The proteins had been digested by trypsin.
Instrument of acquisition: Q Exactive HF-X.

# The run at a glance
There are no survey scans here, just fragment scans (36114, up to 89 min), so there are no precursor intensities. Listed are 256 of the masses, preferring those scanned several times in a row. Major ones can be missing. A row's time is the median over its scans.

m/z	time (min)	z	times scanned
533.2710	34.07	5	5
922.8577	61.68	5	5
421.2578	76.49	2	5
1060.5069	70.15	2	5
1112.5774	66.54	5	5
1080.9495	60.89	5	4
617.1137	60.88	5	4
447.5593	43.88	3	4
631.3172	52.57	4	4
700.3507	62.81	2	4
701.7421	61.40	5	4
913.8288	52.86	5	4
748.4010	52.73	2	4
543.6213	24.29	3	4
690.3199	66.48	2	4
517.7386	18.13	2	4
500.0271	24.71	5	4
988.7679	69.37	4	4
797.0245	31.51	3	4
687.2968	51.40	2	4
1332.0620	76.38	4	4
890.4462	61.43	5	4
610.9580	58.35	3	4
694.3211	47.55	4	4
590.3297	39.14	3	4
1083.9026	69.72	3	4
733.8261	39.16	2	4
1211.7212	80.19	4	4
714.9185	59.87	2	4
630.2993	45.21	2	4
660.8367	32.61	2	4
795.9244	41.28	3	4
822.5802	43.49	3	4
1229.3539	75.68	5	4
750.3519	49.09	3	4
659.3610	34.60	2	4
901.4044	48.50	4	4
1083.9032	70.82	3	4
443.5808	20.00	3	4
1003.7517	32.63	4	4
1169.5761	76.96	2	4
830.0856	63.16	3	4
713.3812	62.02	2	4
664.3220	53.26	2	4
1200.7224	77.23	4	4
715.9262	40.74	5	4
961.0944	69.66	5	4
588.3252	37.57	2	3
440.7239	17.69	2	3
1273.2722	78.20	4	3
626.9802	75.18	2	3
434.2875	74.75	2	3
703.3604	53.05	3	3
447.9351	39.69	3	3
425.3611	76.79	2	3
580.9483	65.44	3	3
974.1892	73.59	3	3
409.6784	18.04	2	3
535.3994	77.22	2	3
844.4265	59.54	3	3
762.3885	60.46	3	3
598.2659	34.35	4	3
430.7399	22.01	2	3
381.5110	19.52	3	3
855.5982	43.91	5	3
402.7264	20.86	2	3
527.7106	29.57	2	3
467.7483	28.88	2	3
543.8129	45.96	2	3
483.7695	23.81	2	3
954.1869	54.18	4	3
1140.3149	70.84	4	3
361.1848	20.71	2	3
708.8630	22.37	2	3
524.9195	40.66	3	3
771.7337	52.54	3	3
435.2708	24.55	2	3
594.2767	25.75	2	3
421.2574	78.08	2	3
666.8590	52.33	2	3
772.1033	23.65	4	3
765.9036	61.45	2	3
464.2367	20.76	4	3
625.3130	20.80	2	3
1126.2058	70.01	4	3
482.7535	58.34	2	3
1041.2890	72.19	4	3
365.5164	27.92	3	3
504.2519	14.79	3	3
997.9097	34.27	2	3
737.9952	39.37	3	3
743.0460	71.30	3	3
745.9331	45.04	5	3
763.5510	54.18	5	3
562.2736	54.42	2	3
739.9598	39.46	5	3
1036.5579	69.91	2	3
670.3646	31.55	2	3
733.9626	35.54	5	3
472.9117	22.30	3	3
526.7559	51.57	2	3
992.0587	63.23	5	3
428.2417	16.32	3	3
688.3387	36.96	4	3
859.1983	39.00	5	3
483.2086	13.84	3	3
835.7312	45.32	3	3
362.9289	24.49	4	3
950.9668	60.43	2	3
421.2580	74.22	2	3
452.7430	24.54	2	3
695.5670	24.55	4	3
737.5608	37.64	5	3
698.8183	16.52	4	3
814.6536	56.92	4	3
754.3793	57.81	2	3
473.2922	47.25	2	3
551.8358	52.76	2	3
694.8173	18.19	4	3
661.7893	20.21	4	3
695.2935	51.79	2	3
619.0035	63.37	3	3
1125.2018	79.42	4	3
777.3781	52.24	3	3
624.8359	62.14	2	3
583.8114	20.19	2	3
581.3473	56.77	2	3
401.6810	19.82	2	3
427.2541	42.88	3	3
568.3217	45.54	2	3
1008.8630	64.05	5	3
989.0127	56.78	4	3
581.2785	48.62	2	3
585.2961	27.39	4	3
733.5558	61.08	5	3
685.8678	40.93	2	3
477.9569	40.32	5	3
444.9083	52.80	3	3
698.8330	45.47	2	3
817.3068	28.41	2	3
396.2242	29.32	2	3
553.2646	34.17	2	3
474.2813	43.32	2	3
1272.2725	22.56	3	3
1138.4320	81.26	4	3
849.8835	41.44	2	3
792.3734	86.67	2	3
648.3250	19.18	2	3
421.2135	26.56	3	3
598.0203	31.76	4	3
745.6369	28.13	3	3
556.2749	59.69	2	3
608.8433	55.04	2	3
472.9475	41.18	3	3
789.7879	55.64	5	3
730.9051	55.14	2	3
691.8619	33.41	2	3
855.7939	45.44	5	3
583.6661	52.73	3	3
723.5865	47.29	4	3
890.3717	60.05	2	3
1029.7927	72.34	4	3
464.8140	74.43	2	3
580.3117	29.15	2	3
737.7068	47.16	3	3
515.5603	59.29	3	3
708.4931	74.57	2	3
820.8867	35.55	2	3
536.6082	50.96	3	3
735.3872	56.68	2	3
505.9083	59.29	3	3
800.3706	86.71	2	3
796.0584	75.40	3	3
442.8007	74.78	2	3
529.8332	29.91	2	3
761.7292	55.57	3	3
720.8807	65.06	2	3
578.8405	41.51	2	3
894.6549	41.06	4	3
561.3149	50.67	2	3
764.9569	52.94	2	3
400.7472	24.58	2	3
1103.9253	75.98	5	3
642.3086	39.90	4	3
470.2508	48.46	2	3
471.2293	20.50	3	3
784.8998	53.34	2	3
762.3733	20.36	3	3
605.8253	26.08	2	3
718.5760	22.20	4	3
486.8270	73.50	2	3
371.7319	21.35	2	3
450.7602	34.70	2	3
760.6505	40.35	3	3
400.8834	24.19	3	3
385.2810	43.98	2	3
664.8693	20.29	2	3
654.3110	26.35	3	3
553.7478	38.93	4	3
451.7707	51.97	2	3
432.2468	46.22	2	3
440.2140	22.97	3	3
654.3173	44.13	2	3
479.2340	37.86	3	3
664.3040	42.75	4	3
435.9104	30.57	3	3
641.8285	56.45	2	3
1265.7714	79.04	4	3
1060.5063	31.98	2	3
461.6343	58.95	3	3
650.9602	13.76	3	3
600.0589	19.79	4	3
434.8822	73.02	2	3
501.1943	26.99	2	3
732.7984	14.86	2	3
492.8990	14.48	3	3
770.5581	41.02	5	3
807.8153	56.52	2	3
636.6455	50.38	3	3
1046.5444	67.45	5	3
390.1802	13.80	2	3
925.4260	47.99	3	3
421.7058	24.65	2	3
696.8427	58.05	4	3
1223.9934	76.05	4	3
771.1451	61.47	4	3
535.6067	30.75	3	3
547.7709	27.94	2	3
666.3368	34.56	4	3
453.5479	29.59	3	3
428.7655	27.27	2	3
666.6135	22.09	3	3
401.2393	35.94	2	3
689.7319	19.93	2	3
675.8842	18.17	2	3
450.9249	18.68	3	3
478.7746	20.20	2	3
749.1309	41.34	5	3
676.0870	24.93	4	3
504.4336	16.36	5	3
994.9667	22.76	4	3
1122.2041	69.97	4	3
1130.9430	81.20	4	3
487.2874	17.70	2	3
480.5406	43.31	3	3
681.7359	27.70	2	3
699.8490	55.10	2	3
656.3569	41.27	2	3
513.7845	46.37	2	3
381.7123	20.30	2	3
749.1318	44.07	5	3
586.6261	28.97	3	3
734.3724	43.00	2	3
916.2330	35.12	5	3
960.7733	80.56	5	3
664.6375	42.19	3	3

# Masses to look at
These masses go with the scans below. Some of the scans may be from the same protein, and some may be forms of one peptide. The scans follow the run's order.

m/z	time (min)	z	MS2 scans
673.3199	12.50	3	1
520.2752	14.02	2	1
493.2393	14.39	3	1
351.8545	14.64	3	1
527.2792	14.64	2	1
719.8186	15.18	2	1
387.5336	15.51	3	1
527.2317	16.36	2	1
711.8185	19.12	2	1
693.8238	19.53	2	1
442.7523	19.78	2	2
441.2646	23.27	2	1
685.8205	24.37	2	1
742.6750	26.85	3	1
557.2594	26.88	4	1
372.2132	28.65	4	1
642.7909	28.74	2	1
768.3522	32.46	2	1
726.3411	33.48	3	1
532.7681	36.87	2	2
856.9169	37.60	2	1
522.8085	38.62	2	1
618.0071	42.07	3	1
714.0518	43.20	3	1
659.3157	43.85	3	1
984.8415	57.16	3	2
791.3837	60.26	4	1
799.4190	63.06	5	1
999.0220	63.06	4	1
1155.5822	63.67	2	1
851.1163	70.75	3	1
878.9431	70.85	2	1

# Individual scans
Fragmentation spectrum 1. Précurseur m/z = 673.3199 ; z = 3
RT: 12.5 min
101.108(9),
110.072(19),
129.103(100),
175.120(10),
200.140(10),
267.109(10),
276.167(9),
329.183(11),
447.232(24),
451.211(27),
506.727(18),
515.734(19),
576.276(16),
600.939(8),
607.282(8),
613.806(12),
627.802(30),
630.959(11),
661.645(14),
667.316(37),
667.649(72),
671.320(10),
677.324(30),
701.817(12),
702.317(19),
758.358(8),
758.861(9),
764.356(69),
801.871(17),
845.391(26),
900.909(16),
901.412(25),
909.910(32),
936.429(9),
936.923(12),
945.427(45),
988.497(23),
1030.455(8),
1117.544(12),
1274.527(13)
Ions assigned:
101.108: a1
110.072: imm(H)
175.120: y1
200.140: b2
267.109: EH internal
276.167: y2
329.183: b3
447.232: y4
451.211: y8++
506.727: y9-H2O++
515.734: y9++
576.276: y5
627.802: b11++
667.316: precursor-H2O+++
667.649: precursor-NH3+++
671.320: b12++
677.324: y6
701.817: y12++
702.317: y12++ M+1
758.358: y13++
758.861: y13++ M+1
764.356: y7
801.871: y14++
845.391: y15++
900.909: y16-H2O++
901.412: y8
909.910: y16++
936.429: y17-H2O++
936.923: y17-NH3++
945.427: y17++
988.497: b9
1030.455: y9
1117.544: b10
1274.527: y11
Candidate: KAESSLKEDEHSTEGNTR
Confidence in the match: 99%
Alternatives: nothing close

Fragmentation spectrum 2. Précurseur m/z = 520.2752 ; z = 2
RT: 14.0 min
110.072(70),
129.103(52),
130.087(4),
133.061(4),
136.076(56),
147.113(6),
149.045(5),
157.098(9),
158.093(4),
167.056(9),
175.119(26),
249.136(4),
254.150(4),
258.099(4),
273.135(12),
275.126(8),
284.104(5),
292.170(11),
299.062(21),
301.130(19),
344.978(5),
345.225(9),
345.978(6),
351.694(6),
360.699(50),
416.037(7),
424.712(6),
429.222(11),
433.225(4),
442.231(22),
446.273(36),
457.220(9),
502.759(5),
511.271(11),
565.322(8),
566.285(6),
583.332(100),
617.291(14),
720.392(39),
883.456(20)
Ions assigned:
110.072: imm(H)
129.103: a2
136.076: imm(Y)
157.098: b2
158.093: y1-NH3
175.119: y1
273.135: YH-CO internal
275.126: HH internal
292.170: y5++
301.130: YH internal
345.225: y3
351.694: y6-H2O++
360.699: y6++
429.222: a4
433.225: b8++
442.231: y7++
446.273: y4
457.220: b4
511.271: precursor-H2O++
565.322: y5-H2O
583.332: y5
720.392: y6
883.456: y7
Candidate: GVYHHTGLR
Confidence in the match: 99%
Alternatives: nothing close

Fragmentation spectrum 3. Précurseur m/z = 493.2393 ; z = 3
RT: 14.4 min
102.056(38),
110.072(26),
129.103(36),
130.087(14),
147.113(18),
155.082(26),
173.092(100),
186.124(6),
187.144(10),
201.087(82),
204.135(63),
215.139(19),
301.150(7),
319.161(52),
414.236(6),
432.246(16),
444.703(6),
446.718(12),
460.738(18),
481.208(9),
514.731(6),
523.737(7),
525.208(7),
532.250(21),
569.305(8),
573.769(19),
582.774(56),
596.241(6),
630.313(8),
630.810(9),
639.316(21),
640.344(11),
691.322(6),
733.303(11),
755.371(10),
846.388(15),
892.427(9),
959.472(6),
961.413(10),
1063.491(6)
Ions assigned:
102.056: imm(E)
110.072: imm(H)
129.103: y1-H2O
130.087: y1-NH3
147.113: y1
173.092: a2
186.124: y2-H2O
187.144: IT-CO internal
201.087: b2
204.135: y2
215.139: IT internal
301.150: y3-H2O
319.161: y3
414.236: y4-H2O
432.246: y4
446.718: y8++
514.731: b10-H2O++
523.737: b10++
532.250: y10++
569.305: y5
573.769: y11-H2O++
582.774: y11++
630.313: y12-H2O++
630.810: y12-H2O++ M+1
639.316: y12++
640.344: y6
755.371: y7
892.427: y8
1063.491: y10
Candidate: AEITGNHDAHLN[+0.9840]GK
Confidence in the match: 99%
Alternatives: nothing close

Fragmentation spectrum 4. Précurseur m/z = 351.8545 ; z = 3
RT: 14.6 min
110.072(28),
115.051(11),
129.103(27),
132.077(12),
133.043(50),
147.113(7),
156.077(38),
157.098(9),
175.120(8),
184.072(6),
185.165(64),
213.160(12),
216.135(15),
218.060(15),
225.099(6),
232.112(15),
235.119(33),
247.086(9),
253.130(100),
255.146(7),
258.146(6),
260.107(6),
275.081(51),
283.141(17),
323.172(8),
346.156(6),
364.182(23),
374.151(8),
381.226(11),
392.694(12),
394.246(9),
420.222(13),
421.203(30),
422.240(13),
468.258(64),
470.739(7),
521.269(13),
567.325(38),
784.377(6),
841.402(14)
Ions assigned:
110.072: imm(H)
115.051: GG internal
129.103: VG-CO internal
133.043: imm(C(cam))
156.077: y1
157.098: VG internal
185.165: a2
213.160: b2
216.135: SK internal
218.060: GC[+57.0215] internal
232.112: C[+57.0215]V-CO internal
235.119: y2-H2O
253.130: y2
260.107: C[+57.0215]V internal
275.081: GGC[+57.0215] internal
364.182: y6++
374.151: VGGC[+57.0215] internal
381.226: y3
392.694: y7++
421.203: y8++
468.258: y4
470.739: y9++
567.325: y5
784.377: y7
841.402: y8
Candidate: IVGGC[+57.0215]VSKPH
Confidence in the match: 99%
Alternatives: nothing close

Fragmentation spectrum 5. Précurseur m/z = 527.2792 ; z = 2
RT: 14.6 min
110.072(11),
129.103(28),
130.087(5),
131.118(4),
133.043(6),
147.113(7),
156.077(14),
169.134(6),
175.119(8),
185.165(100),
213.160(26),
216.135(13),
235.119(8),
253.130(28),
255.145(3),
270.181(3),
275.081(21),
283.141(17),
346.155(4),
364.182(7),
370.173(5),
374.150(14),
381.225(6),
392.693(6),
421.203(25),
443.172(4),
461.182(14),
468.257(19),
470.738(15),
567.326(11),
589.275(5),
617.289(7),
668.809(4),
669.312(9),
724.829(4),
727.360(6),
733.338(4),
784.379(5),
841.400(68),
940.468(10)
Same neutral mass as scan 4, at another charge and at about the same time. Recurring here: scan 4's y4, y5, y6++, y7, y7++, y8, y8++ and y9++.
Ions assigned:
110.072: imm(H)
133.043: imm(C(cam))
156.077: y1
185.165: a2
213.160: b2
216.135: SK internal
235.119: y2-H2O
253.130: y2
270.181: b3
275.081: GGC[+57.0215] internal
364.182: y6++
374.150: VGGC[+57.0215] internal
381.225: y3
392.693: y7++
421.203: y8++
468.257: y4
470.738: y9++
567.326: y5
727.360: y6
784.379: y7
841.400: y8
940.468: y9
Candidate: IVGGC[+57.0215]VSKPH
Confidence in the match: 99%
Alternatives: nothing close

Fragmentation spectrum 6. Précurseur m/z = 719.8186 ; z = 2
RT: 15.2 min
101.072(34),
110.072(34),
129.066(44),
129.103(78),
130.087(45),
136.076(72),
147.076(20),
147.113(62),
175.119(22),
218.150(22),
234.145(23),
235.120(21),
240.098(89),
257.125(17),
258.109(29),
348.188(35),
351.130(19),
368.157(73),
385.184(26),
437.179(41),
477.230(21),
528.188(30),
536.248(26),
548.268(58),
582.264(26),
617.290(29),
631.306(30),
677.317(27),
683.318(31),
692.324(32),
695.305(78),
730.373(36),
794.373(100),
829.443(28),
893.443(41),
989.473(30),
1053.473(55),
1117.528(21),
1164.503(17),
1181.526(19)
Ions assigned:
101.072: imm(Q)
129.103: y1-H2O
130.087: y1-NH3
147.113: y1
234.145: y2
240.098: b2-H2O
257.125: QQ internal
258.109: b2
348.188: y3
368.157: b3-H2O
477.230: y4
528.188: b4-H2O
548.268: y5
582.264: y10-H2O++
631.306: y6-CH4SO
695.305: y6
730.373: y7-CH4SO
794.373: y7
829.443: y8-CH4SO
893.443: y8
989.473: y9-CH4SO
1053.473: y9
1117.528: y10-CH4SO
1164.503: y10-NH3
1181.526: y10
Candidate: EQQC[+57.0215]VVM[+15.9949]AENSK
Confidence in the match: 99%
Alternatives: nothing close

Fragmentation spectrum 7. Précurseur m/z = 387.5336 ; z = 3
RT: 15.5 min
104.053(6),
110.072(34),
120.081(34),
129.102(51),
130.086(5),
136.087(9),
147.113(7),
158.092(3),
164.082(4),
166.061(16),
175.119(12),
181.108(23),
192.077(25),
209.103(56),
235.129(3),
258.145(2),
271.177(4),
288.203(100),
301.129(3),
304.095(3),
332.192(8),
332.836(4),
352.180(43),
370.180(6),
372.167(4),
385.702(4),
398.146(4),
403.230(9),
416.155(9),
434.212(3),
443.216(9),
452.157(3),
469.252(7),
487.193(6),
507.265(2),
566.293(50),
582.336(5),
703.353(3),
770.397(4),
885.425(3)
Ions assigned:
104.053: imm(M)
110.072: imm(H)
120.081: imm(F)
129.102: y1-H2O
130.086: y1-NH3
147.113: y1
235.129: y4++
258.145: y2-NH3
304.095: N[+0.9840]GM internal
332.192: y3
385.702: y7++
443.216: y8++
469.252: y4
507.265: y9++
582.336: y5
770.397: y7
885.425: y8
Candidate: FKN[+0.9840]GMLHGQK
Confidence in the match: 98%
Alternatives: nothing close

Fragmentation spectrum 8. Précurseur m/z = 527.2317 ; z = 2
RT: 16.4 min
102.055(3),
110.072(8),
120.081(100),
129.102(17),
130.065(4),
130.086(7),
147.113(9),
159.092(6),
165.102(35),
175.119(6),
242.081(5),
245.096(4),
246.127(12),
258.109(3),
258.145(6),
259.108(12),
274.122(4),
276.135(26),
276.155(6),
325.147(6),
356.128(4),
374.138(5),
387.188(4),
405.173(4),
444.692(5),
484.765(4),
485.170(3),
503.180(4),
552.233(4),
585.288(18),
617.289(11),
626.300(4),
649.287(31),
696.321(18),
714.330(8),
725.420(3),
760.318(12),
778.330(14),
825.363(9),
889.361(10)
Ions assigned:
102.055: imm(E)
120.081: imm(F)
129.102: y1-H2O
130.086: y1-NH3
147.113: y1
245.096: PM[+15.9949] internal
258.109: QE internal
258.145: y2-H2O
259.108: b2-NH3
276.135: b2
276.155: y2
325.147: y5++
356.128: EPM[+15.9949]-H2O internal
374.138: EPM[+15.9949] internal
387.188: y3-H2O
405.173: b3
444.692: y7-H2O++
503.180: EPM[+15.9949]E internal
552.233: y4
585.288: y5-CH4SO
649.287: y5
714.330: y6-CH4SO
760.318: y6-H2O
778.330: y6
889.361: y7-NH3
Candidate: FQEPM[+15.9949]EEK
Confidence in the match: 98%
Alternatives: nothing close

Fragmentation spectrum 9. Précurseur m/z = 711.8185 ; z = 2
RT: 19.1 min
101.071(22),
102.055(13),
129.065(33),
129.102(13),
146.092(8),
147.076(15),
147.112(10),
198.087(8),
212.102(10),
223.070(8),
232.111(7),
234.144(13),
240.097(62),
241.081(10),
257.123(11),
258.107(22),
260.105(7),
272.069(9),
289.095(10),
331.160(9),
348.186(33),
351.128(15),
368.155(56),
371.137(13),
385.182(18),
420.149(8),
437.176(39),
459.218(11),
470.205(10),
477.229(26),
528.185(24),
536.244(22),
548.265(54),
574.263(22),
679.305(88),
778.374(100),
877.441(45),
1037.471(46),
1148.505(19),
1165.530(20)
Against scan 6, this peptide measures about 16.00 Da lighter. Shared peaks include that scan's b2, y1, y2, y3, y4 and y5. Moved by the same mass: scan 6's y6 to 679.305, y7 to 778.374, y8 to 877.441, y9 to 1037.471, y10 to 1165.530.
Ions assigned:
101.071: imm(Q)
102.055: a1
129.102: y1-H2O
147.112: y1
232.111: C[+57.0215]V-CO internal
234.144: y2
240.097: b2-H2O
241.081: b2-NH3
257.123: QQ internal
258.107: b2
260.105: C[+57.0215]V internal
289.095: QC[+57.0215] internal
331.160: y3-NH3
348.186: y3
368.155: b3-H2O
459.218: y4-H2O
477.229: y4
528.185: b4-H2O
548.265: y5
574.263: y10-H2O++
679.305: y6
778.374: y7
877.441: y8
1037.471: y9
1148.505: y10-NH3
1165.530: y10
Candidate: EQQC[+57.0215]VVMAENSK
Confidence in the match: 99%
Alternatives: nothing close

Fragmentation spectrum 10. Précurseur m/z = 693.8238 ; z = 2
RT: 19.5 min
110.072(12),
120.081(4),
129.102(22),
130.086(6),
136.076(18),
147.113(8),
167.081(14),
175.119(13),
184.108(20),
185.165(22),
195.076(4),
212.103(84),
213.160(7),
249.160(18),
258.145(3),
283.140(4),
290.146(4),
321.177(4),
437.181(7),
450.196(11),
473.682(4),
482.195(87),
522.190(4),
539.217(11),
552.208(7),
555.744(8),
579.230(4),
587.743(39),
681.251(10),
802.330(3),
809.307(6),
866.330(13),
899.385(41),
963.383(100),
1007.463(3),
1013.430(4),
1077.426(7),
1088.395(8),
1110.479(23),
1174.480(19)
Ions assigned:
175.119: y1
184.108: PN-CO internal
185.165: a2
212.103: PN internal
213.160: b2
283.140: PGQ internal
290.146: y2
437.181: y3
450.196: y8-CH4SO++
473.682: y8-NH3++
482.195: y8++
539.217: y9++
552.208: y4
555.744: y10-CH4SO++
579.230: y10-NH3++
587.743: y10++
681.251: y5
802.330: y7-CH4SO
809.307: y6
866.330: y7
899.385: y8-CH4SO
963.383: y8
1013.430: y9-CH4SO
1077.426: y9
1110.479: y10-CH4SO
1174.480: y10
Candidate: LVPNPGQEDM[+15.9949]DR
Confidence in the match: 99%
Alternatives: nothing close

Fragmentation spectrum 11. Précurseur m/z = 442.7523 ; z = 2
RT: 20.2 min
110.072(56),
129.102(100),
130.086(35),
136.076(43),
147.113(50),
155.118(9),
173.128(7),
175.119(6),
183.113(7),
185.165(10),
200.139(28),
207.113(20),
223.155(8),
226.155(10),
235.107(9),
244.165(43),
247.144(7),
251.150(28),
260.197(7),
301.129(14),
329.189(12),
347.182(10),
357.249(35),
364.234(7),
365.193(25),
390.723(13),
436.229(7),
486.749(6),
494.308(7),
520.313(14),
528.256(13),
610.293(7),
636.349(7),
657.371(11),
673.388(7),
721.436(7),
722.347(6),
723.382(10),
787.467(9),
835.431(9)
Ions assigned:
110.072: imm(H)
129.102: y1-H2O
130.086: y1-NH3
136.076: imm(Y)
147.113: y1
200.139: a2
223.155: LH-CO internal
251.150: LH internal
260.197: y2
301.129: HY internal
329.189: y5++
347.182: b3-H2O
357.249: y3
365.193: b3
520.313: y4
528.256: b4
657.371: y5
Candidate: NLHYPLK
Confidence in the match: 99%
Alternatives: nothing close

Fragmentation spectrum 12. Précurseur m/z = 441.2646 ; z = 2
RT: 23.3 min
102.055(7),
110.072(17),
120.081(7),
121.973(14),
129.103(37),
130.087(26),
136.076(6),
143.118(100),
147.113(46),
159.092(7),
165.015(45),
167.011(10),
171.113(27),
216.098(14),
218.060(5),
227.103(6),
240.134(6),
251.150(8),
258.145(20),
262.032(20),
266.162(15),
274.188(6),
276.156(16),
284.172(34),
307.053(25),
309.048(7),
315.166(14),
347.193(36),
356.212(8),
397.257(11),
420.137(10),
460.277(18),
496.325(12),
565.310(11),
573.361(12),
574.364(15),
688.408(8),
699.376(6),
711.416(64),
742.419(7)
Ions assigned:
110.072: imm(H)
129.103: y1-H2O
130.087: y1-NH3
143.118: a2
147.113: y1
171.113: b2
216.098: SQ internal
240.134: b3-H2O
251.150: IH internal
258.145: b3
266.162: y2-H2O
284.172: y2
315.166: VSQ internal
356.212: y6++
397.257: y3
496.325: y4
711.416: y6
Candidate: AVSQVIHK
Confidence in the match: 99%
Alternatives: nothing close

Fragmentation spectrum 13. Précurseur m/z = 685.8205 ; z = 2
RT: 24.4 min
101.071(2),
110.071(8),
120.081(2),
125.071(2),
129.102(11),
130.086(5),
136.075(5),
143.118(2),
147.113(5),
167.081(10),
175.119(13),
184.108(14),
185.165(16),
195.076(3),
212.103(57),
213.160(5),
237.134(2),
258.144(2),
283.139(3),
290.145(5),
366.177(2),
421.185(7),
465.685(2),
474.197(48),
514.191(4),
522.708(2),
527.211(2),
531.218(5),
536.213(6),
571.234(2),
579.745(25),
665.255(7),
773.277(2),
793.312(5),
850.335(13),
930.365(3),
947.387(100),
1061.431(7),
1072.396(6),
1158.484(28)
Relative to scan 10, the neutral mass is about 16.01 Da lighter. Shared peaks include that scan's b2, y1 and y2. Moved by the same mass: that scan's y3 to 421.185, y4 to 536.213, y5 to 665.255, y6 to 793.312, y7 to 850.335.
Ions assigned:
101.071: imm(Q)
175.119: y1
184.108: PN-CO internal
185.165: a2
212.103: PN internal
213.160: b2
283.139: PGQ internal
290.145: y2
366.177: PNPG internal
421.185: y3
465.685: y8-NH3++
474.197: y8++
522.708: y9-NH3++
527.211: PGQED internal
531.218: y9++
536.213: y4
571.234: y10-NH3++
579.745: y10++
665.255: y5
793.312: y6
850.335: y7
930.365: y8-NH3
947.387: y8
1061.431: y9
1158.484: y10
Candidate: LVPNPGQEDMDR
Confidence in the match: 99%
Alternatives: nothing close

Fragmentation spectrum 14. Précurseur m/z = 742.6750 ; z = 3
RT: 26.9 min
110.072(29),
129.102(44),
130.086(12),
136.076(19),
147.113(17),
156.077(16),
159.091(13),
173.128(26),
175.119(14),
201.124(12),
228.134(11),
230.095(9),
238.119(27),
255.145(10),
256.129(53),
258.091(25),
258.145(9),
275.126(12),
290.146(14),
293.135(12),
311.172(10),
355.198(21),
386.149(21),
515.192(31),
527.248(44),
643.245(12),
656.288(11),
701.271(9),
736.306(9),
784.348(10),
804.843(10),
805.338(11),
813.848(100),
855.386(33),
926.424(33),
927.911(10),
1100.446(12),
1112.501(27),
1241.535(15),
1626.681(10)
Ions assigned:
110.072: imm(H)
156.077: y1
159.091: imm(W)
173.128: TV-CO internal
201.124: TV internal
228.134: VAG internal
230.095: PC[+57.0215]-CO internal
256.129: b3-H2O
258.091: PC[+57.0215] internal
275.126: y2-H2O
293.135: y2
355.198: b4-H2O
386.149: PC[+57.0215]Q internal
515.192: PC[+57.0215]QE internal
527.248: y4
656.288: y5
701.271: PC[+57.0215]QEW internal
784.348: y6
804.843: y13-H2O++
805.338: y13-NH3++
813.848: y13++
855.386: y7
926.424: y8
1112.501: y9
1241.535: y10
1626.681: y13
Candidate: ATTVAGVPC[+57.0215]QEWAAQEPHHH
Confidence in the match: 99%
Alternatives: nothing close

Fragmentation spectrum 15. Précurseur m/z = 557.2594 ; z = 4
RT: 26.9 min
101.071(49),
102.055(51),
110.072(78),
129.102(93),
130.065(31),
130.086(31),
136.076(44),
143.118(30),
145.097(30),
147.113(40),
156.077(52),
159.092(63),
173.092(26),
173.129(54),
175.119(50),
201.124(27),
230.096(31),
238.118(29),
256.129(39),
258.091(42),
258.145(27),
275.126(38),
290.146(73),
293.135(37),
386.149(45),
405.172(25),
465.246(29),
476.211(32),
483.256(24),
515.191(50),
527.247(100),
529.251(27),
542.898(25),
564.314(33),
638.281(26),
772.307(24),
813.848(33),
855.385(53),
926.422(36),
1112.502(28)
The same neutral mass as scan 14, in a different charge state and at about the same time. Shared peaks include that scan's y1, y2, y4, y7, y8, y9 and y13++.
Ions assigned:
101.071: imm(Q)
102.055: imm(E)
110.072: imm(H)
145.097: a2
156.077: y1
159.092: imm(W)
173.092: b2
256.129: b3-H2O
275.126: y2-H2O
293.135: y2
386.149: PC[+57.0215]Q internal
483.256: b6-H2O
515.191: PC[+57.0215]QE internal
527.247: y4
542.898: y13+++
638.281: y5-H2O
772.307: PC[+57.0215]QEWA internal
813.848: y13++
855.385: y7
926.422: y8
1112.502: y9
Candidate: ATTVAGVPC[+57.0215]QEWAAQEPHHH
Confidence in the match: 90%
Alternatives: nothing close

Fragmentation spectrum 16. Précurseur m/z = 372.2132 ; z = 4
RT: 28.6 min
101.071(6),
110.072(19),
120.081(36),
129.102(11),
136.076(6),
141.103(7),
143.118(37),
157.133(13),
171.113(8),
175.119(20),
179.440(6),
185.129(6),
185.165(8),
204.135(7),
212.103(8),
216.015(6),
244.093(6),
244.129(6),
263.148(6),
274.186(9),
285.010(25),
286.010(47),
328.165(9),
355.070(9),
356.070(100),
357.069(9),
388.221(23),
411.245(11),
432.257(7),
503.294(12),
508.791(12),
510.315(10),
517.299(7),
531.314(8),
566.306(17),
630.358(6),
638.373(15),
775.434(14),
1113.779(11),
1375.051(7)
Ions assigned:
101.071: imm(Q)
110.072: imm(H)
157.133: a2
175.119: y1
185.129: b2
244.093: DAG internal
274.186: y2
388.221: y6++
411.245: y3
508.791: y9++
510.315: y4
566.306: y10++
638.373: y5
775.434: y6
Candidate: LAGLDAGLHQVHVR
Confidence in the match: 99%
Alternatives: nothing close

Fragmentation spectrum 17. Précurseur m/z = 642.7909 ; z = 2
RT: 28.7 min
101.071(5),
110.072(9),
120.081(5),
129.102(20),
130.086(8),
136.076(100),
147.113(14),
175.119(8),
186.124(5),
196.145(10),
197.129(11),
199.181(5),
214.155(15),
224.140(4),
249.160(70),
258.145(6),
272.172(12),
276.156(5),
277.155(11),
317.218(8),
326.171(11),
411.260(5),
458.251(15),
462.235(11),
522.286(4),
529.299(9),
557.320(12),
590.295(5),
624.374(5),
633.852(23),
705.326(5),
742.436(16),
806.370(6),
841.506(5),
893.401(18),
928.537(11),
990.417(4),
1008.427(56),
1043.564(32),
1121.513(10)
Ions assigned:
101.071: imm(Q)
129.102: y1-H2O
130.086: y1-NH3
136.076: imm(Y)
147.113: y1
249.160: a2
258.145: y2-H2O
276.156: y2
277.155: b2
462.235: y3
590.295: y4
705.326: y5
806.370: y6
893.401: y7
990.417: y8-H2O
1008.427: y8
1121.513: y9
Candidate: YLDSTDQWEK
Confidence in the match: 99%
Alternatives: nothing close

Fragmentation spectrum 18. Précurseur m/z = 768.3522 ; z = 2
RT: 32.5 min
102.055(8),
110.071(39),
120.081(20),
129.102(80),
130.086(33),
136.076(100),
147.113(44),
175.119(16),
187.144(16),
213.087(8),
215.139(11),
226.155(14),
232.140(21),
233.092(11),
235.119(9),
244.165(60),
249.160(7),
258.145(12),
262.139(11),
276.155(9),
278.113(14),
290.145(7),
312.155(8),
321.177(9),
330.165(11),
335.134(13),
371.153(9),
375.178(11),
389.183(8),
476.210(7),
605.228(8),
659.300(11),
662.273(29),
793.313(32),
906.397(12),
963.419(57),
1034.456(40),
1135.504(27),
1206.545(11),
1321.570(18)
Ions assigned:
102.055: imm(E)
175.119: y1
187.144: a2
215.139: b2
232.140: y2
312.155: b3-H2O
330.165: b3
476.210: y4
662.273: y6
793.313: y7
906.397: y8
963.419: y9
1034.456: y10
1135.504: y11
1206.545: y12
1321.570: y13
Candidate: ITDATAGLMGEEDGR
Confidence in the match: 99%
Alternatives: nothing close

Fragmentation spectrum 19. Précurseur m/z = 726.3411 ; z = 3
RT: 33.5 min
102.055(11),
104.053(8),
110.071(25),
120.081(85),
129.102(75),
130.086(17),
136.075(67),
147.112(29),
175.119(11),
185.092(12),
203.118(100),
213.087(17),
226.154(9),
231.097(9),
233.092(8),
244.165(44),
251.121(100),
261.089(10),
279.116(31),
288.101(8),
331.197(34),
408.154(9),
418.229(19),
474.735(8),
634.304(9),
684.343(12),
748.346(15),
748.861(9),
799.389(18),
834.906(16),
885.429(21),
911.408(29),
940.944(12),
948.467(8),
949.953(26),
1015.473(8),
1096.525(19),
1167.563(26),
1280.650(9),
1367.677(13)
Ions assigned:
102.055: imm(E)
104.053: imm(M)
120.081: imm(F)
129.102: y1-H2O
130.086: y1-NH3
136.075: imm(Y)
147.112: y1
185.092: SP internal
213.087: ET-H2O internal
231.097: ET internal
251.121: a2
261.089: ME internal
279.116: b2
331.197: y3
408.154: b3
418.229: y4
634.304: y6
684.343: y12++
748.346: y7
748.861: y13++
799.389: y14++
834.906: y15++
885.429: y16++
911.408: y8
940.944: y17-H2O++
949.953: y17++
1015.473: y18++
1096.525: y9
1167.563: y10
1280.650: y11
1367.677: y12
Candidate: FMETATESLAK[+57.0215]YNSESPSK
Confidence in the match: 85%
Alternatives: nothing close

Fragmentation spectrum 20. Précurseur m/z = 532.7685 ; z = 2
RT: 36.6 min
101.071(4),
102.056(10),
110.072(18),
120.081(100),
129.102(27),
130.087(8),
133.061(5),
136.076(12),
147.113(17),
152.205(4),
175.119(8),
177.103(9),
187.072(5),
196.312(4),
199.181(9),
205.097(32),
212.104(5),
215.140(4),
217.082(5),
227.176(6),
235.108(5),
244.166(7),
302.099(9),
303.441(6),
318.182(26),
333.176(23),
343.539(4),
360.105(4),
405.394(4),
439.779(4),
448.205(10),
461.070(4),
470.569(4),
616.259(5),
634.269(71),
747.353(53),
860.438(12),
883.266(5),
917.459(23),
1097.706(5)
Ions assigned:
102.056: imm(E)
120.081: imm(F)
129.102: y1-H2O
130.087: y1-NH3
147.113: y1
177.103: a2
187.072: GE internal
199.181: LL-CO internal
205.097: b2
227.176: LL internal
302.099: GED internal
318.182: b3
333.176: y3
448.205: y4
616.259: y6-H2O
634.269: y6
747.353: y7
860.438: y8
917.459: y9
Candidate: FGLLGEDGEK
Confidence in the match: 99%
Alternatives: nothing close

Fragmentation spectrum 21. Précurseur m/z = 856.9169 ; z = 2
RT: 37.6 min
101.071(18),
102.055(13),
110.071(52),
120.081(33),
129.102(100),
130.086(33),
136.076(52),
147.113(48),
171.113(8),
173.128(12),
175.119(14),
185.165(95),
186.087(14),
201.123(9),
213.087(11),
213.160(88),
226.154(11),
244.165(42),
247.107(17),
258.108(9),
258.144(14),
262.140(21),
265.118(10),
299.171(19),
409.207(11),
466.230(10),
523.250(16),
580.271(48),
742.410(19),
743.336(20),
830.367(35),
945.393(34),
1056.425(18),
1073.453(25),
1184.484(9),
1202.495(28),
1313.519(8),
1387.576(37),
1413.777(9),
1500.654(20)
Ions assigned:
101.071: imm(Q)
102.055: imm(E)
120.081: imm(F)
129.102: y1-H2O
130.086: y1-NH3
136.076: imm(Y)
147.113: y1
171.113: LG internal
185.165: a2
186.087: GQ internal
213.160: b2
258.108: QE internal
262.140: y2
299.171: LGQ internal
409.207: y3
466.230: y4
523.250: y5
580.271: y6
743.336: y7
830.367: y8
945.393: y9
1056.425: y10-NH3
1073.453: y10
1184.484: y11-H2O
1202.495: y11
1313.519: y12-NH3
1387.576: y13
1500.654: y14
Candidate: IVLGQEQDSYGGGFDK
Confidence in the match: 90%
Alternatives: nothing close

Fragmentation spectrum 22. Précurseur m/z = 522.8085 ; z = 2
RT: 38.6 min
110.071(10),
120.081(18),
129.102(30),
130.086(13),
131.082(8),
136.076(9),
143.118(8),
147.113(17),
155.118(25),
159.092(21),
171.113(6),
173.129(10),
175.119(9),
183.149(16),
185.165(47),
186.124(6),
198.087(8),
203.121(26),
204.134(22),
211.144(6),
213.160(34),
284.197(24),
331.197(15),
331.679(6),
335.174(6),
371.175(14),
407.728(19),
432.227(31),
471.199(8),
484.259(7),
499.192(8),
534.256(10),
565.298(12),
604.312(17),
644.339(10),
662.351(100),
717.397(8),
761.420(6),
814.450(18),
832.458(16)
Ions assigned:
120.081: imm(F)
129.102: y1-H2O
130.086: y1-NH3
143.118: VA-CO internal
147.113: y1
171.113: VA internal
185.165: a2
213.160: b2
284.197: b3
331.679: y6++
407.728: y8-H2O++
565.298: y5
644.339: y6-H2O
662.351: y6
761.420: y7
814.450: y8-H2O
832.458: y8
Candidate: IVAVPPFSSK
Confidence in the match: 99%
Alternatives: nothing close

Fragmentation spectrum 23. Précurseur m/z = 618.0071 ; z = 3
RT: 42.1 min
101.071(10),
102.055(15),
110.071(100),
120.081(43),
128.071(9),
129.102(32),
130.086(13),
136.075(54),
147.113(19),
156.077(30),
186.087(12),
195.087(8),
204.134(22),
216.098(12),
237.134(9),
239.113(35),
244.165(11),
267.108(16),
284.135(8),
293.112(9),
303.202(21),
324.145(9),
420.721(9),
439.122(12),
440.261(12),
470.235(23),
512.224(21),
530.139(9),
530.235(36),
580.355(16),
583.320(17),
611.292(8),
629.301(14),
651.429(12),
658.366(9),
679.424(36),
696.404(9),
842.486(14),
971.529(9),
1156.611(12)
Ions assigned:
101.071: imm(Q)
102.055: imm(E)
110.071: imm(H)
136.075: imm(Y)
156.077: y1
186.087: GQ internal
267.108: y2-NH3
284.135: y2
293.112: YE internal
470.235: y4
580.355: b6
583.320: y5
651.429: a7
679.424: b7
696.404: y6
842.486: b8
971.529: b9
1156.611: b11
Candidate: GLRPGVVYEGQLISVQH
Confidence in the match: 99%
Alternatives: nothing close

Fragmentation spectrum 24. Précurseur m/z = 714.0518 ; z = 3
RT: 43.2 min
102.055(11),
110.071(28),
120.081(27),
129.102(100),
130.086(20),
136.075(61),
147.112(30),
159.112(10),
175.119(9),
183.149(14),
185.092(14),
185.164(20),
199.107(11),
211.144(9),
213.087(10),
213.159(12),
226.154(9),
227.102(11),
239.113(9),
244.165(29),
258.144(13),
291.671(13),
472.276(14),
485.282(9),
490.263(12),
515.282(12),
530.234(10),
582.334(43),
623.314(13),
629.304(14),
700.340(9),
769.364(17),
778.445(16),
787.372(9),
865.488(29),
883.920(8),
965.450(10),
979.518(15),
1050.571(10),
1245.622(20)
Ions assigned:
102.055: imm(E)
110.071: imm(H)
129.102: y1-H2O
130.086: y1-NH3
147.112: y1
490.263: y9++
623.314: y6-NH3
778.445: b7
979.518: y9
Candidate: TLLHLEAPAAGSPLEHAGLDK
Confidence in the match: 60%
Alternatives: nothing close

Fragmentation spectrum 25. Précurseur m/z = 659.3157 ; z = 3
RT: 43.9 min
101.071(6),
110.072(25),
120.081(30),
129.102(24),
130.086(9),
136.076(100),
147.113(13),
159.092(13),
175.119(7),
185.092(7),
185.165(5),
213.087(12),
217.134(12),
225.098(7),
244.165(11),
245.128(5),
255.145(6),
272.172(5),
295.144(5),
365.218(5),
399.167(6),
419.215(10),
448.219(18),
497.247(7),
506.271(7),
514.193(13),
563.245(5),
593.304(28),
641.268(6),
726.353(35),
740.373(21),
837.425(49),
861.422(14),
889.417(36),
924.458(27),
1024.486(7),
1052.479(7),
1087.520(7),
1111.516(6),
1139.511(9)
Ions assigned:
101.071: imm(Q)
120.081: imm(F)
136.076: imm(Y)
175.119: y1
185.092: SP internal
245.128: y4-NH3++
255.145: y2-NH3
272.172: y2
419.215: y7++
497.247: b4
506.271: y4
593.304: y5
726.353: b6
740.373: y6
837.425: y7
861.422: a7
889.417: b7
924.458: y8
1024.486: a8
1052.479: b8
1087.520: y9
1111.516: a9
1139.511: b9
Candidate: RPQDTQYYSPFSSFPR
Confidence in the match: 99%
Alternatives: nothing close

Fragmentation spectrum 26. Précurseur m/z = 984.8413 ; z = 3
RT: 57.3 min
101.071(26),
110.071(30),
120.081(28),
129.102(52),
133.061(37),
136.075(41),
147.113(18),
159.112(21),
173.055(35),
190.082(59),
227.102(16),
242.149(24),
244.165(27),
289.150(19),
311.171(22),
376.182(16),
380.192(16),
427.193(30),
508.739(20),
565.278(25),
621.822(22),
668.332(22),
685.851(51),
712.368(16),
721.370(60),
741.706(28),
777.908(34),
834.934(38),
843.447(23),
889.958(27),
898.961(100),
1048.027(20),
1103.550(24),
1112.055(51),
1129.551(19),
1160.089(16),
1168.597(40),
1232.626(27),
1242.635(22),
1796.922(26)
Ions assigned:
101.071: imm(Q)
110.071: imm(H)
120.081: imm(F)
133.061: y1
173.055: y2-NH3
190.082: y2
242.149: LQ internal
289.150: y3
376.182: y4
380.192: b3
427.193: NQPS internal
508.739: b8++
565.278: b9++
621.822: b10++
668.332: PSNQLQ internal
685.851: b11++
712.368: b12-H2O++
721.370: b12++
777.908: b13++
834.934: b14++
889.958: b15-H2O++
898.961: b15++
1048.027: b18++
1103.550: b19-NH3++
1112.055: b19++
1129.551: b9
1160.089: b20-NH3++
1168.597: b20++
1232.626: b21++
1242.635: b10
1796.922: b15
Candidate: EIHHSFQHLLQALNQPSNQLQLSVGN
Confidence in the match: 99%
Alternatives: nothing close

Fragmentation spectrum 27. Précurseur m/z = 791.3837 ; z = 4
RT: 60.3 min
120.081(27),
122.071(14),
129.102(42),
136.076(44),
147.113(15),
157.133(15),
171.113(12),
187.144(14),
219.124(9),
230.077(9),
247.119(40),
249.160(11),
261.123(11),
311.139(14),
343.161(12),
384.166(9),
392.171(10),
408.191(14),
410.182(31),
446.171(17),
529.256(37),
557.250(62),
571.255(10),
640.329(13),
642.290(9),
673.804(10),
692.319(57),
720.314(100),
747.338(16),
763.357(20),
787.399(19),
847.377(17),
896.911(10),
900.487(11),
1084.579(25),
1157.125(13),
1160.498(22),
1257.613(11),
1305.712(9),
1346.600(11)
Ions assigned:
120.081: imm(F)
129.102: y1-H2O
147.113: y1
343.161: DNI internal
640.329: b6
673.804: y13++
747.338: y14++
787.399: b7
847.377: y16++
896.911: y17++
900.487: b8
1160.498: y11
1257.613: b11
1346.600: y13
Candidate: KDPEGLFLQDNIVAEFSVDENGHMSATAK
Confidence in the match: 90%
Alternatives: nothing close

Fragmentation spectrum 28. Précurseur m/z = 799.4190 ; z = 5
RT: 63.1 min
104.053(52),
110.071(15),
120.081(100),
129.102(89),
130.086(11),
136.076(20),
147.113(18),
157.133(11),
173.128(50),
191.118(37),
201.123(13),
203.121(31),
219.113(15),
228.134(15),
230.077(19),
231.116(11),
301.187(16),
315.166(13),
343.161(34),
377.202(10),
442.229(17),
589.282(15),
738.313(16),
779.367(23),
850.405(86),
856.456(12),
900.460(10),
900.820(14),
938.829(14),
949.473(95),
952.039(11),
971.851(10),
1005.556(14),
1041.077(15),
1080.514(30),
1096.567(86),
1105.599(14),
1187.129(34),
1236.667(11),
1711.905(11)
Ions assigned:
104.053: imm(M)
110.071: imm(H)
120.081: imm(F)
129.102: y1-H2O
130.086: y1-NH3
136.076: imm(Y)
147.113: y1
157.133: a2
203.121: VM-CO internal
228.134: NL internal
230.077: DGG internal
231.116: VM internal
343.161: DGGL internal
779.367: b8
850.405: b9
856.456: y15++
938.829: y26+++
949.473: b10
971.851: y27+++
1005.556: y18++
1041.077: y19++
1080.514: b11
1096.567: y10
1105.599: y20++
1187.129: y21++
1236.667: y22++
1711.905: y15
Candidate: AIAAHEADAVMVDGGLVYEAGLKPYNLKPVVAEFYGSK
Confidence in the match: 90%
Alternatives: nothing close

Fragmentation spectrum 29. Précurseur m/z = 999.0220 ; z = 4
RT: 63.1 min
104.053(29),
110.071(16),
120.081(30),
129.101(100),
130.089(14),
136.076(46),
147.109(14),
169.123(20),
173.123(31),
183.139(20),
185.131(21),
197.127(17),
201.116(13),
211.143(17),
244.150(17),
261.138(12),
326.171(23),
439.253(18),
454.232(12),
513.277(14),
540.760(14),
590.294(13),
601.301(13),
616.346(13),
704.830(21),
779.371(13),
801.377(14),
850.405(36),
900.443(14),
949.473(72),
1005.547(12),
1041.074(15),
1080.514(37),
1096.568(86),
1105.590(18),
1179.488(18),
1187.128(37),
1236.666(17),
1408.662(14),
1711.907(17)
The same neutral mass as scan 28, at another charge and at about the same time. Shared peaks include scan 28's b11, y10, y15, y18++, y19++, y20++, y21++ and y22++.
Ions assigned:
104.053: imm(M)
110.071: imm(H)
120.081: imm(F)
129.101: y1-H2O
136.076: imm(Y)
185.131: b2
197.127: PV internal
454.232: y4
540.760: b11++
590.294: b12++
601.301: y5
616.346: PYNLK internal
704.830: b15++
779.371: b8
801.377: y7
850.405: b9
900.443: y8
949.473: b10
1005.547: y18++
1041.074: y19++
1080.514: b11
1096.568: y10
1105.590: y20++
1187.128: y21++
1236.666: y22++
1408.662: b15
1711.907: y15
Candidate: AIAAHEADAVMVDGGLVYEAGLKPYNLKPVVAEFYGSK
Confidence in the match: 90%
Alternatives: nothing close

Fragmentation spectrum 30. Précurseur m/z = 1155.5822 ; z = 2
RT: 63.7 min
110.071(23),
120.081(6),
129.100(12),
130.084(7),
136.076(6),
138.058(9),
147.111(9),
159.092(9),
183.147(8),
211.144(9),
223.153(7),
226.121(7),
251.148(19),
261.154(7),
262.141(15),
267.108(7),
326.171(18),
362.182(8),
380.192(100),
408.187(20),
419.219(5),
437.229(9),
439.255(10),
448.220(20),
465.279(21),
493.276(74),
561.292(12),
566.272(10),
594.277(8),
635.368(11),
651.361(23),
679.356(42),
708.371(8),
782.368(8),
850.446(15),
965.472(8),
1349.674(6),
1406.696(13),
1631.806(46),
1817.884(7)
Ions assigned:
110.071: imm(H)
120.081: imm(F)
130.084: y1-NH3
147.111: y1
159.092: imm(W)
251.148: HL internal
262.141: y2
267.108: EH internal
362.182: b3-H2O
380.192: b3
437.229: HLW internal
448.220: y3
465.279: a4
493.276: b4
566.272: EHLW internal
651.361: a5
679.356: b5
708.371: y5
850.446: y7
965.472: y8
1349.674: y12
1406.696: y13
1631.806: y15
1817.884: y16
Candidate: IEHLWPQGPSTVDAAFLWDK
Confidence in the match: 99%
Alternatives: nothing close

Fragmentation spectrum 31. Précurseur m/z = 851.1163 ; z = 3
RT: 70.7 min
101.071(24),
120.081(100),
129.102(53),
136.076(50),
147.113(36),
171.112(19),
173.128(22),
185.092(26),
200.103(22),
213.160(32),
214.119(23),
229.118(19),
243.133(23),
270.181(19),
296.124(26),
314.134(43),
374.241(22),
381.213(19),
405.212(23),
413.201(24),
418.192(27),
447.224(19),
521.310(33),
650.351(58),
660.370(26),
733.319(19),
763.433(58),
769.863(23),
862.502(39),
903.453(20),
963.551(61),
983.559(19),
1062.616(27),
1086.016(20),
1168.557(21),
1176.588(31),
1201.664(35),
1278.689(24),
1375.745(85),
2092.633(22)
Ions assigned:
120.081: imm(F)
129.102: y1-H2O
147.113: y1
171.112: VA internal
185.092: PS internal
213.160: VL internal
214.119: VN internal
229.118: EV internal
243.133: LE internal
296.124: PSE-H2O internal
314.134: PSE internal
374.241: y3
405.212: VASF internal
413.201: PSEV internal
521.310: y4
650.351: y5
733.319: b8-H2O
763.433: y6
862.502: y7
963.551: y8
1062.616: y9
1176.588: b12
1278.689: y11
1375.745: y12
Candidate: SSDGVASFVVNLPSEVTVLEFNIK
Confidence in the match: 90%
Alternatives: nothing close

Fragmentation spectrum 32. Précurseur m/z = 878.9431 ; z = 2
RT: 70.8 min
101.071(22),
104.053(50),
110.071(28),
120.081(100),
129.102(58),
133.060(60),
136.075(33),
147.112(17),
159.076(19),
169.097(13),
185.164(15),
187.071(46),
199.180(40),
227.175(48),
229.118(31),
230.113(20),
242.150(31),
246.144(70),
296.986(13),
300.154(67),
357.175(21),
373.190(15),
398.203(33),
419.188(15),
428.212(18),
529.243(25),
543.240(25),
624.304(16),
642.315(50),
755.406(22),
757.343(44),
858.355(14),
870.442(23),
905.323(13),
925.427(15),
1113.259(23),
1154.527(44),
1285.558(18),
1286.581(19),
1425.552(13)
Ions assigned:
101.071: imm(Q)
104.053: imm(M)
133.060: y1
159.076: a2
169.097: PA internal
187.071: b2
199.180: LL-CO internal
227.175: LL internal
229.118: y2-NH3
230.113: TQ internal
242.150: LQ internal
246.144: y2
300.154: b3
357.175: LQD internal
373.190: QML internal
398.203: PATQ internal
428.212: b4
529.243: PATQM internal
543.240: b5
624.304: b6-H2O
642.315: b6
925.427: b9
1154.527: b11
1285.558: b12
Candidate: DALQDVDPATQMLLLN
Confidence in the match: 99%
Alternatives: nothing close

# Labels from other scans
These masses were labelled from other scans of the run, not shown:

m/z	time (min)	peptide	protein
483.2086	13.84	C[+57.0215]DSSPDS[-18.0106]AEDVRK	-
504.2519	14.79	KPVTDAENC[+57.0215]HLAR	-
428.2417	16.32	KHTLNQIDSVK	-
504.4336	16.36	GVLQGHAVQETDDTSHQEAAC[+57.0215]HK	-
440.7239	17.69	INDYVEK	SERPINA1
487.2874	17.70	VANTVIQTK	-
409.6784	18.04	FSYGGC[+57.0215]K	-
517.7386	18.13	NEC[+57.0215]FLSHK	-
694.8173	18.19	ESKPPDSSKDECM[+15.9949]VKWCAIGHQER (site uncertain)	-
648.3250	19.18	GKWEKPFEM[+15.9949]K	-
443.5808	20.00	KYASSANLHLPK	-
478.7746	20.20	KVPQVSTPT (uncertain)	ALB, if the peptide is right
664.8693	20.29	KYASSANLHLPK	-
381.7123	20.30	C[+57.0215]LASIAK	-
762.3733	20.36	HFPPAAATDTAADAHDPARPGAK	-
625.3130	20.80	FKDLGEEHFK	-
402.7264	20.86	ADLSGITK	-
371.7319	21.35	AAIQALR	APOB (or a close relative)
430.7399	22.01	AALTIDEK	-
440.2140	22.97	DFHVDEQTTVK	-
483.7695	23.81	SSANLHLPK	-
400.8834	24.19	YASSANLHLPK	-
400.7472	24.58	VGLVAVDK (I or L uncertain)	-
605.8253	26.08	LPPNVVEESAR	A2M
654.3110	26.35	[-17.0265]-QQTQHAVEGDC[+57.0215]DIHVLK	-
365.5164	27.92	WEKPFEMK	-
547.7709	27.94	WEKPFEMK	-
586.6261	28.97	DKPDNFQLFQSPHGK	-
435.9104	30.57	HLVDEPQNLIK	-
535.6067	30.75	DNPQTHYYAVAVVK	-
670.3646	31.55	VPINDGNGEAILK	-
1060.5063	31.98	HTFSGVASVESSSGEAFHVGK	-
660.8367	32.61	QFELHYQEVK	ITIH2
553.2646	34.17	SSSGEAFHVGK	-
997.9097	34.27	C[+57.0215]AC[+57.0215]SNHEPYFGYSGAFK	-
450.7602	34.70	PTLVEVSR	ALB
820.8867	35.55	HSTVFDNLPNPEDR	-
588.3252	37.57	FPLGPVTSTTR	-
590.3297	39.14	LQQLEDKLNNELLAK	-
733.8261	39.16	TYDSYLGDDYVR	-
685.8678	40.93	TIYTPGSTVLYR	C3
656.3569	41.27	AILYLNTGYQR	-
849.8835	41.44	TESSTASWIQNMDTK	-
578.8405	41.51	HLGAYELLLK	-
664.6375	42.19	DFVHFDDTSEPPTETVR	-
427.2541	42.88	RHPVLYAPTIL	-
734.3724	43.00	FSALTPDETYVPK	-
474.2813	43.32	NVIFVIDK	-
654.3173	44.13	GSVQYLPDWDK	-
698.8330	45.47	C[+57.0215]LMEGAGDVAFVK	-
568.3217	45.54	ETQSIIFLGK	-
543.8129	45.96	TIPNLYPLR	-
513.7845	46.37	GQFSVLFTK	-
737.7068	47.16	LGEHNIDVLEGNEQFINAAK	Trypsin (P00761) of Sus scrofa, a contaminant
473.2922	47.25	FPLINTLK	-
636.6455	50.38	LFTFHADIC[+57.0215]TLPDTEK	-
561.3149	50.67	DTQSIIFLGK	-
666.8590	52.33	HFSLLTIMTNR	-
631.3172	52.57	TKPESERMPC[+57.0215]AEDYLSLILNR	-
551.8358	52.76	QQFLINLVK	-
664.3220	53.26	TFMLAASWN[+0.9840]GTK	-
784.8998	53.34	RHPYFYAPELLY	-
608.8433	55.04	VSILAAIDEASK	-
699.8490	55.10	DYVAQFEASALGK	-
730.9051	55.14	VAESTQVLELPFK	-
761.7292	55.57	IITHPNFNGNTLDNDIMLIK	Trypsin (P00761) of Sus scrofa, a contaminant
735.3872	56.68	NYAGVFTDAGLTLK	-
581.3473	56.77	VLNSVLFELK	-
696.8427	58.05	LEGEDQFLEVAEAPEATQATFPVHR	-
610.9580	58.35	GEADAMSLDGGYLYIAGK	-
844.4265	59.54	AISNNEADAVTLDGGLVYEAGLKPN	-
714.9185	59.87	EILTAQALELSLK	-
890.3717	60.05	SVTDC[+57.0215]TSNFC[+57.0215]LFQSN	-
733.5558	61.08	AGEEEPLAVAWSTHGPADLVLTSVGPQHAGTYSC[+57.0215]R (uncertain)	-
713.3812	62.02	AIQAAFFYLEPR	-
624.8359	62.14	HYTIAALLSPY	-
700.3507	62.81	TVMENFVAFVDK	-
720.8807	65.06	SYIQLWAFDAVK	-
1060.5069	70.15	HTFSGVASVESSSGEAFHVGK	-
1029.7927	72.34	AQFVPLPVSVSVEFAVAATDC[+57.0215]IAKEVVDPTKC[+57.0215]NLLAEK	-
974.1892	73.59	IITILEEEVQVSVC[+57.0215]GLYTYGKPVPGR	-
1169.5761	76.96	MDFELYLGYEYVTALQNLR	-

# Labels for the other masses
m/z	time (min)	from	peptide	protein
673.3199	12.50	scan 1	KAESSLKEDEHSTEGNTR	-
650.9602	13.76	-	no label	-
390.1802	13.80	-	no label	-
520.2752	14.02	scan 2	GVYHHTGLR	-
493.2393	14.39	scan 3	AEITGNHDAHLN[+0.9840]GK	-
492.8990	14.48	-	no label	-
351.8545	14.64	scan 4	IVGGC[+57.0215]VSKPH	-
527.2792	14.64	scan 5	IVGGC[+57.0215]VSKPH	-
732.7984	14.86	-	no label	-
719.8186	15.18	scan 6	EQQC[+57.0215]VVM[+15.9949]AENSK	-
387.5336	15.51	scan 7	FKN[+0.9840]GMLHGQK	-
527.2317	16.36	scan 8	FQEPM[+15.9949]EEK	-
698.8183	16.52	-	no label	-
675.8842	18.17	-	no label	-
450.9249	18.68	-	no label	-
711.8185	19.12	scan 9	EQQC[+57.0215]VVMAENSK	-
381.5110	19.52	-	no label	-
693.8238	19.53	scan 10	LVPNPGQEDM[+15.9949]DR	-
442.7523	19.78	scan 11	NLHYPLK	-
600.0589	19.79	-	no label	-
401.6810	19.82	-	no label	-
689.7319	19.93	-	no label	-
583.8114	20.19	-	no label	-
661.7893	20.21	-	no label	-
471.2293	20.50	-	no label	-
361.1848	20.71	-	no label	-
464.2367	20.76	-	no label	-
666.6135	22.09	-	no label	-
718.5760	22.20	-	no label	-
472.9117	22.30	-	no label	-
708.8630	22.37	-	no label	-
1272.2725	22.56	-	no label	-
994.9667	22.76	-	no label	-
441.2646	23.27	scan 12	AVSQVIHK	-
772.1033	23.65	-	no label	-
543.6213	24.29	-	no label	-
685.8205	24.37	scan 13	LVPNPGQEDMDR	-
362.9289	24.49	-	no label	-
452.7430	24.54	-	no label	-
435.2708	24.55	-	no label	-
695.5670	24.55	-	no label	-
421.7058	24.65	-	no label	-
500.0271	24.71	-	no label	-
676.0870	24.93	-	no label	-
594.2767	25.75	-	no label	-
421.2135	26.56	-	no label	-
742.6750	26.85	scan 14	ATTVAGVPC[+57.0215]QEWAAQEPHHH	-
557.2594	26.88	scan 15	ATTVAGVPC[+57.0215]QEWAAQEPHHH	-
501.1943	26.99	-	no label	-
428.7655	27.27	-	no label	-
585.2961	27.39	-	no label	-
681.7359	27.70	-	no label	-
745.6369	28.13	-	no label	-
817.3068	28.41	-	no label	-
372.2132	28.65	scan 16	LAGLDAGLHQVHVR	-
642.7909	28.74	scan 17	YLDSTDQWEK	-
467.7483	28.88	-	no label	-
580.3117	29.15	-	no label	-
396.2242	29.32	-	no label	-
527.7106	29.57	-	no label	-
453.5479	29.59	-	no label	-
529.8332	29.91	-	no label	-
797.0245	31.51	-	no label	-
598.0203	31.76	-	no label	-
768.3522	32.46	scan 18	ITDATAGLMGEEDGR	-
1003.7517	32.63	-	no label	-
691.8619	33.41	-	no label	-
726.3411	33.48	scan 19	FMETATESLAK[+57.0215]YNSESPSK	-
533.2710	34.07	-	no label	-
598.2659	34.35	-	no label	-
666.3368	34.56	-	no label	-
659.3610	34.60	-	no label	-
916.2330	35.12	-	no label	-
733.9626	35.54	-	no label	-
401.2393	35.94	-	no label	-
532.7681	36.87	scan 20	FGLLGEDGEK	-
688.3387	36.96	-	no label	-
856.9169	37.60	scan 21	IVLGQEQDSYGGGFDK	-
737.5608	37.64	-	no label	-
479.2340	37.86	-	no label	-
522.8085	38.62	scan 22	IVAVPPFSSK	-
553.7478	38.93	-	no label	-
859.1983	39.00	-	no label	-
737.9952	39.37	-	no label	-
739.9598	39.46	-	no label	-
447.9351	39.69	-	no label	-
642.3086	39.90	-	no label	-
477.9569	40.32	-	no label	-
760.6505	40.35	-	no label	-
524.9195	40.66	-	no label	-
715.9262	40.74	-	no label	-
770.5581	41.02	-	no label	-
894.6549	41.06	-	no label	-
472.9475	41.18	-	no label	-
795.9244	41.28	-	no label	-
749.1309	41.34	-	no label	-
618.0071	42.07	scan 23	GLRPGVVYEGQLISVQH	-
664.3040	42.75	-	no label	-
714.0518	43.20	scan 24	TLLHLEAPAAGSPLEHAGLDK (uncertain)	-
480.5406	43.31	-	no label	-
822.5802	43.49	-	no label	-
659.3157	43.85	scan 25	RPQDTQYYSPFSSFPR	-
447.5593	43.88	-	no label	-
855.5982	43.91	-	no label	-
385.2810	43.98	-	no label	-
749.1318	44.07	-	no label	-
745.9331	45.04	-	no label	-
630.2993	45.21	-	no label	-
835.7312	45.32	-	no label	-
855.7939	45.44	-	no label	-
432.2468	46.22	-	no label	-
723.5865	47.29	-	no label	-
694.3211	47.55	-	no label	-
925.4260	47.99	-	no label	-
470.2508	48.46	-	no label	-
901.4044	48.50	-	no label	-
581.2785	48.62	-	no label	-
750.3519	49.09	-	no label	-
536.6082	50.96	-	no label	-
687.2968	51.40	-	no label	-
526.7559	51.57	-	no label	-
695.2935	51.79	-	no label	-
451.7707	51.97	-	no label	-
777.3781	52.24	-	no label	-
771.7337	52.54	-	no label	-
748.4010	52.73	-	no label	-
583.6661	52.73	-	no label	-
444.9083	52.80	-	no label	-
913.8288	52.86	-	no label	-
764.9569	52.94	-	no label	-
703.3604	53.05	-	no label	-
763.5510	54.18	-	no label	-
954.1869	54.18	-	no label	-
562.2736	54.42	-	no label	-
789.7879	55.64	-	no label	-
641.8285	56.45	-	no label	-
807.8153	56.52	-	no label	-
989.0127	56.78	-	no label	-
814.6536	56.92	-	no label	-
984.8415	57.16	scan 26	EIHHSFQHLLQALNQPSNQLQLSVGN	-
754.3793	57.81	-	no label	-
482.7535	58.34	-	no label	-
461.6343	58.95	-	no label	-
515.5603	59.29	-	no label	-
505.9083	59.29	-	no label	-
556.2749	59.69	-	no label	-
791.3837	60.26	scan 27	KDPEGLFLQDNIVAEFSVDENGHMSATAK	-
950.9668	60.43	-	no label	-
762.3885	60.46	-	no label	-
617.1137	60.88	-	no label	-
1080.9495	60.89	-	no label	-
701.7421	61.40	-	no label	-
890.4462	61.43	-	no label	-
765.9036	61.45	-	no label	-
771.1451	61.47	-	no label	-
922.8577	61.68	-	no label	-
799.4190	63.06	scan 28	AIAAHEADAVMVDGGLVYEAGLKPYNLKPVVAEFYGSK	-
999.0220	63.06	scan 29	AIAAHEADAVMVDGGLVYEAGLKPYNLKPVVAEFYGSK	-
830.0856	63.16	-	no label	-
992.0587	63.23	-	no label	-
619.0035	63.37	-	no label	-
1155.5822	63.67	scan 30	IEHLWPQGPSTVDAAFLWDK	-
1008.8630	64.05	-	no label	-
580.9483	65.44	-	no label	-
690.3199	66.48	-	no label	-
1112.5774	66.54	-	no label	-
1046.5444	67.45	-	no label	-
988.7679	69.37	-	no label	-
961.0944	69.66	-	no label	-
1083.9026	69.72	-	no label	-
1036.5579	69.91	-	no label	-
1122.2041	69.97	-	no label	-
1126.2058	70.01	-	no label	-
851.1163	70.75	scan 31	SSDGVASFVVNLPSEVTVLEFNIK	-
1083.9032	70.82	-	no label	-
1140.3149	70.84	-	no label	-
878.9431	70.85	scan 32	DALQDVDPATQMLLLN	-
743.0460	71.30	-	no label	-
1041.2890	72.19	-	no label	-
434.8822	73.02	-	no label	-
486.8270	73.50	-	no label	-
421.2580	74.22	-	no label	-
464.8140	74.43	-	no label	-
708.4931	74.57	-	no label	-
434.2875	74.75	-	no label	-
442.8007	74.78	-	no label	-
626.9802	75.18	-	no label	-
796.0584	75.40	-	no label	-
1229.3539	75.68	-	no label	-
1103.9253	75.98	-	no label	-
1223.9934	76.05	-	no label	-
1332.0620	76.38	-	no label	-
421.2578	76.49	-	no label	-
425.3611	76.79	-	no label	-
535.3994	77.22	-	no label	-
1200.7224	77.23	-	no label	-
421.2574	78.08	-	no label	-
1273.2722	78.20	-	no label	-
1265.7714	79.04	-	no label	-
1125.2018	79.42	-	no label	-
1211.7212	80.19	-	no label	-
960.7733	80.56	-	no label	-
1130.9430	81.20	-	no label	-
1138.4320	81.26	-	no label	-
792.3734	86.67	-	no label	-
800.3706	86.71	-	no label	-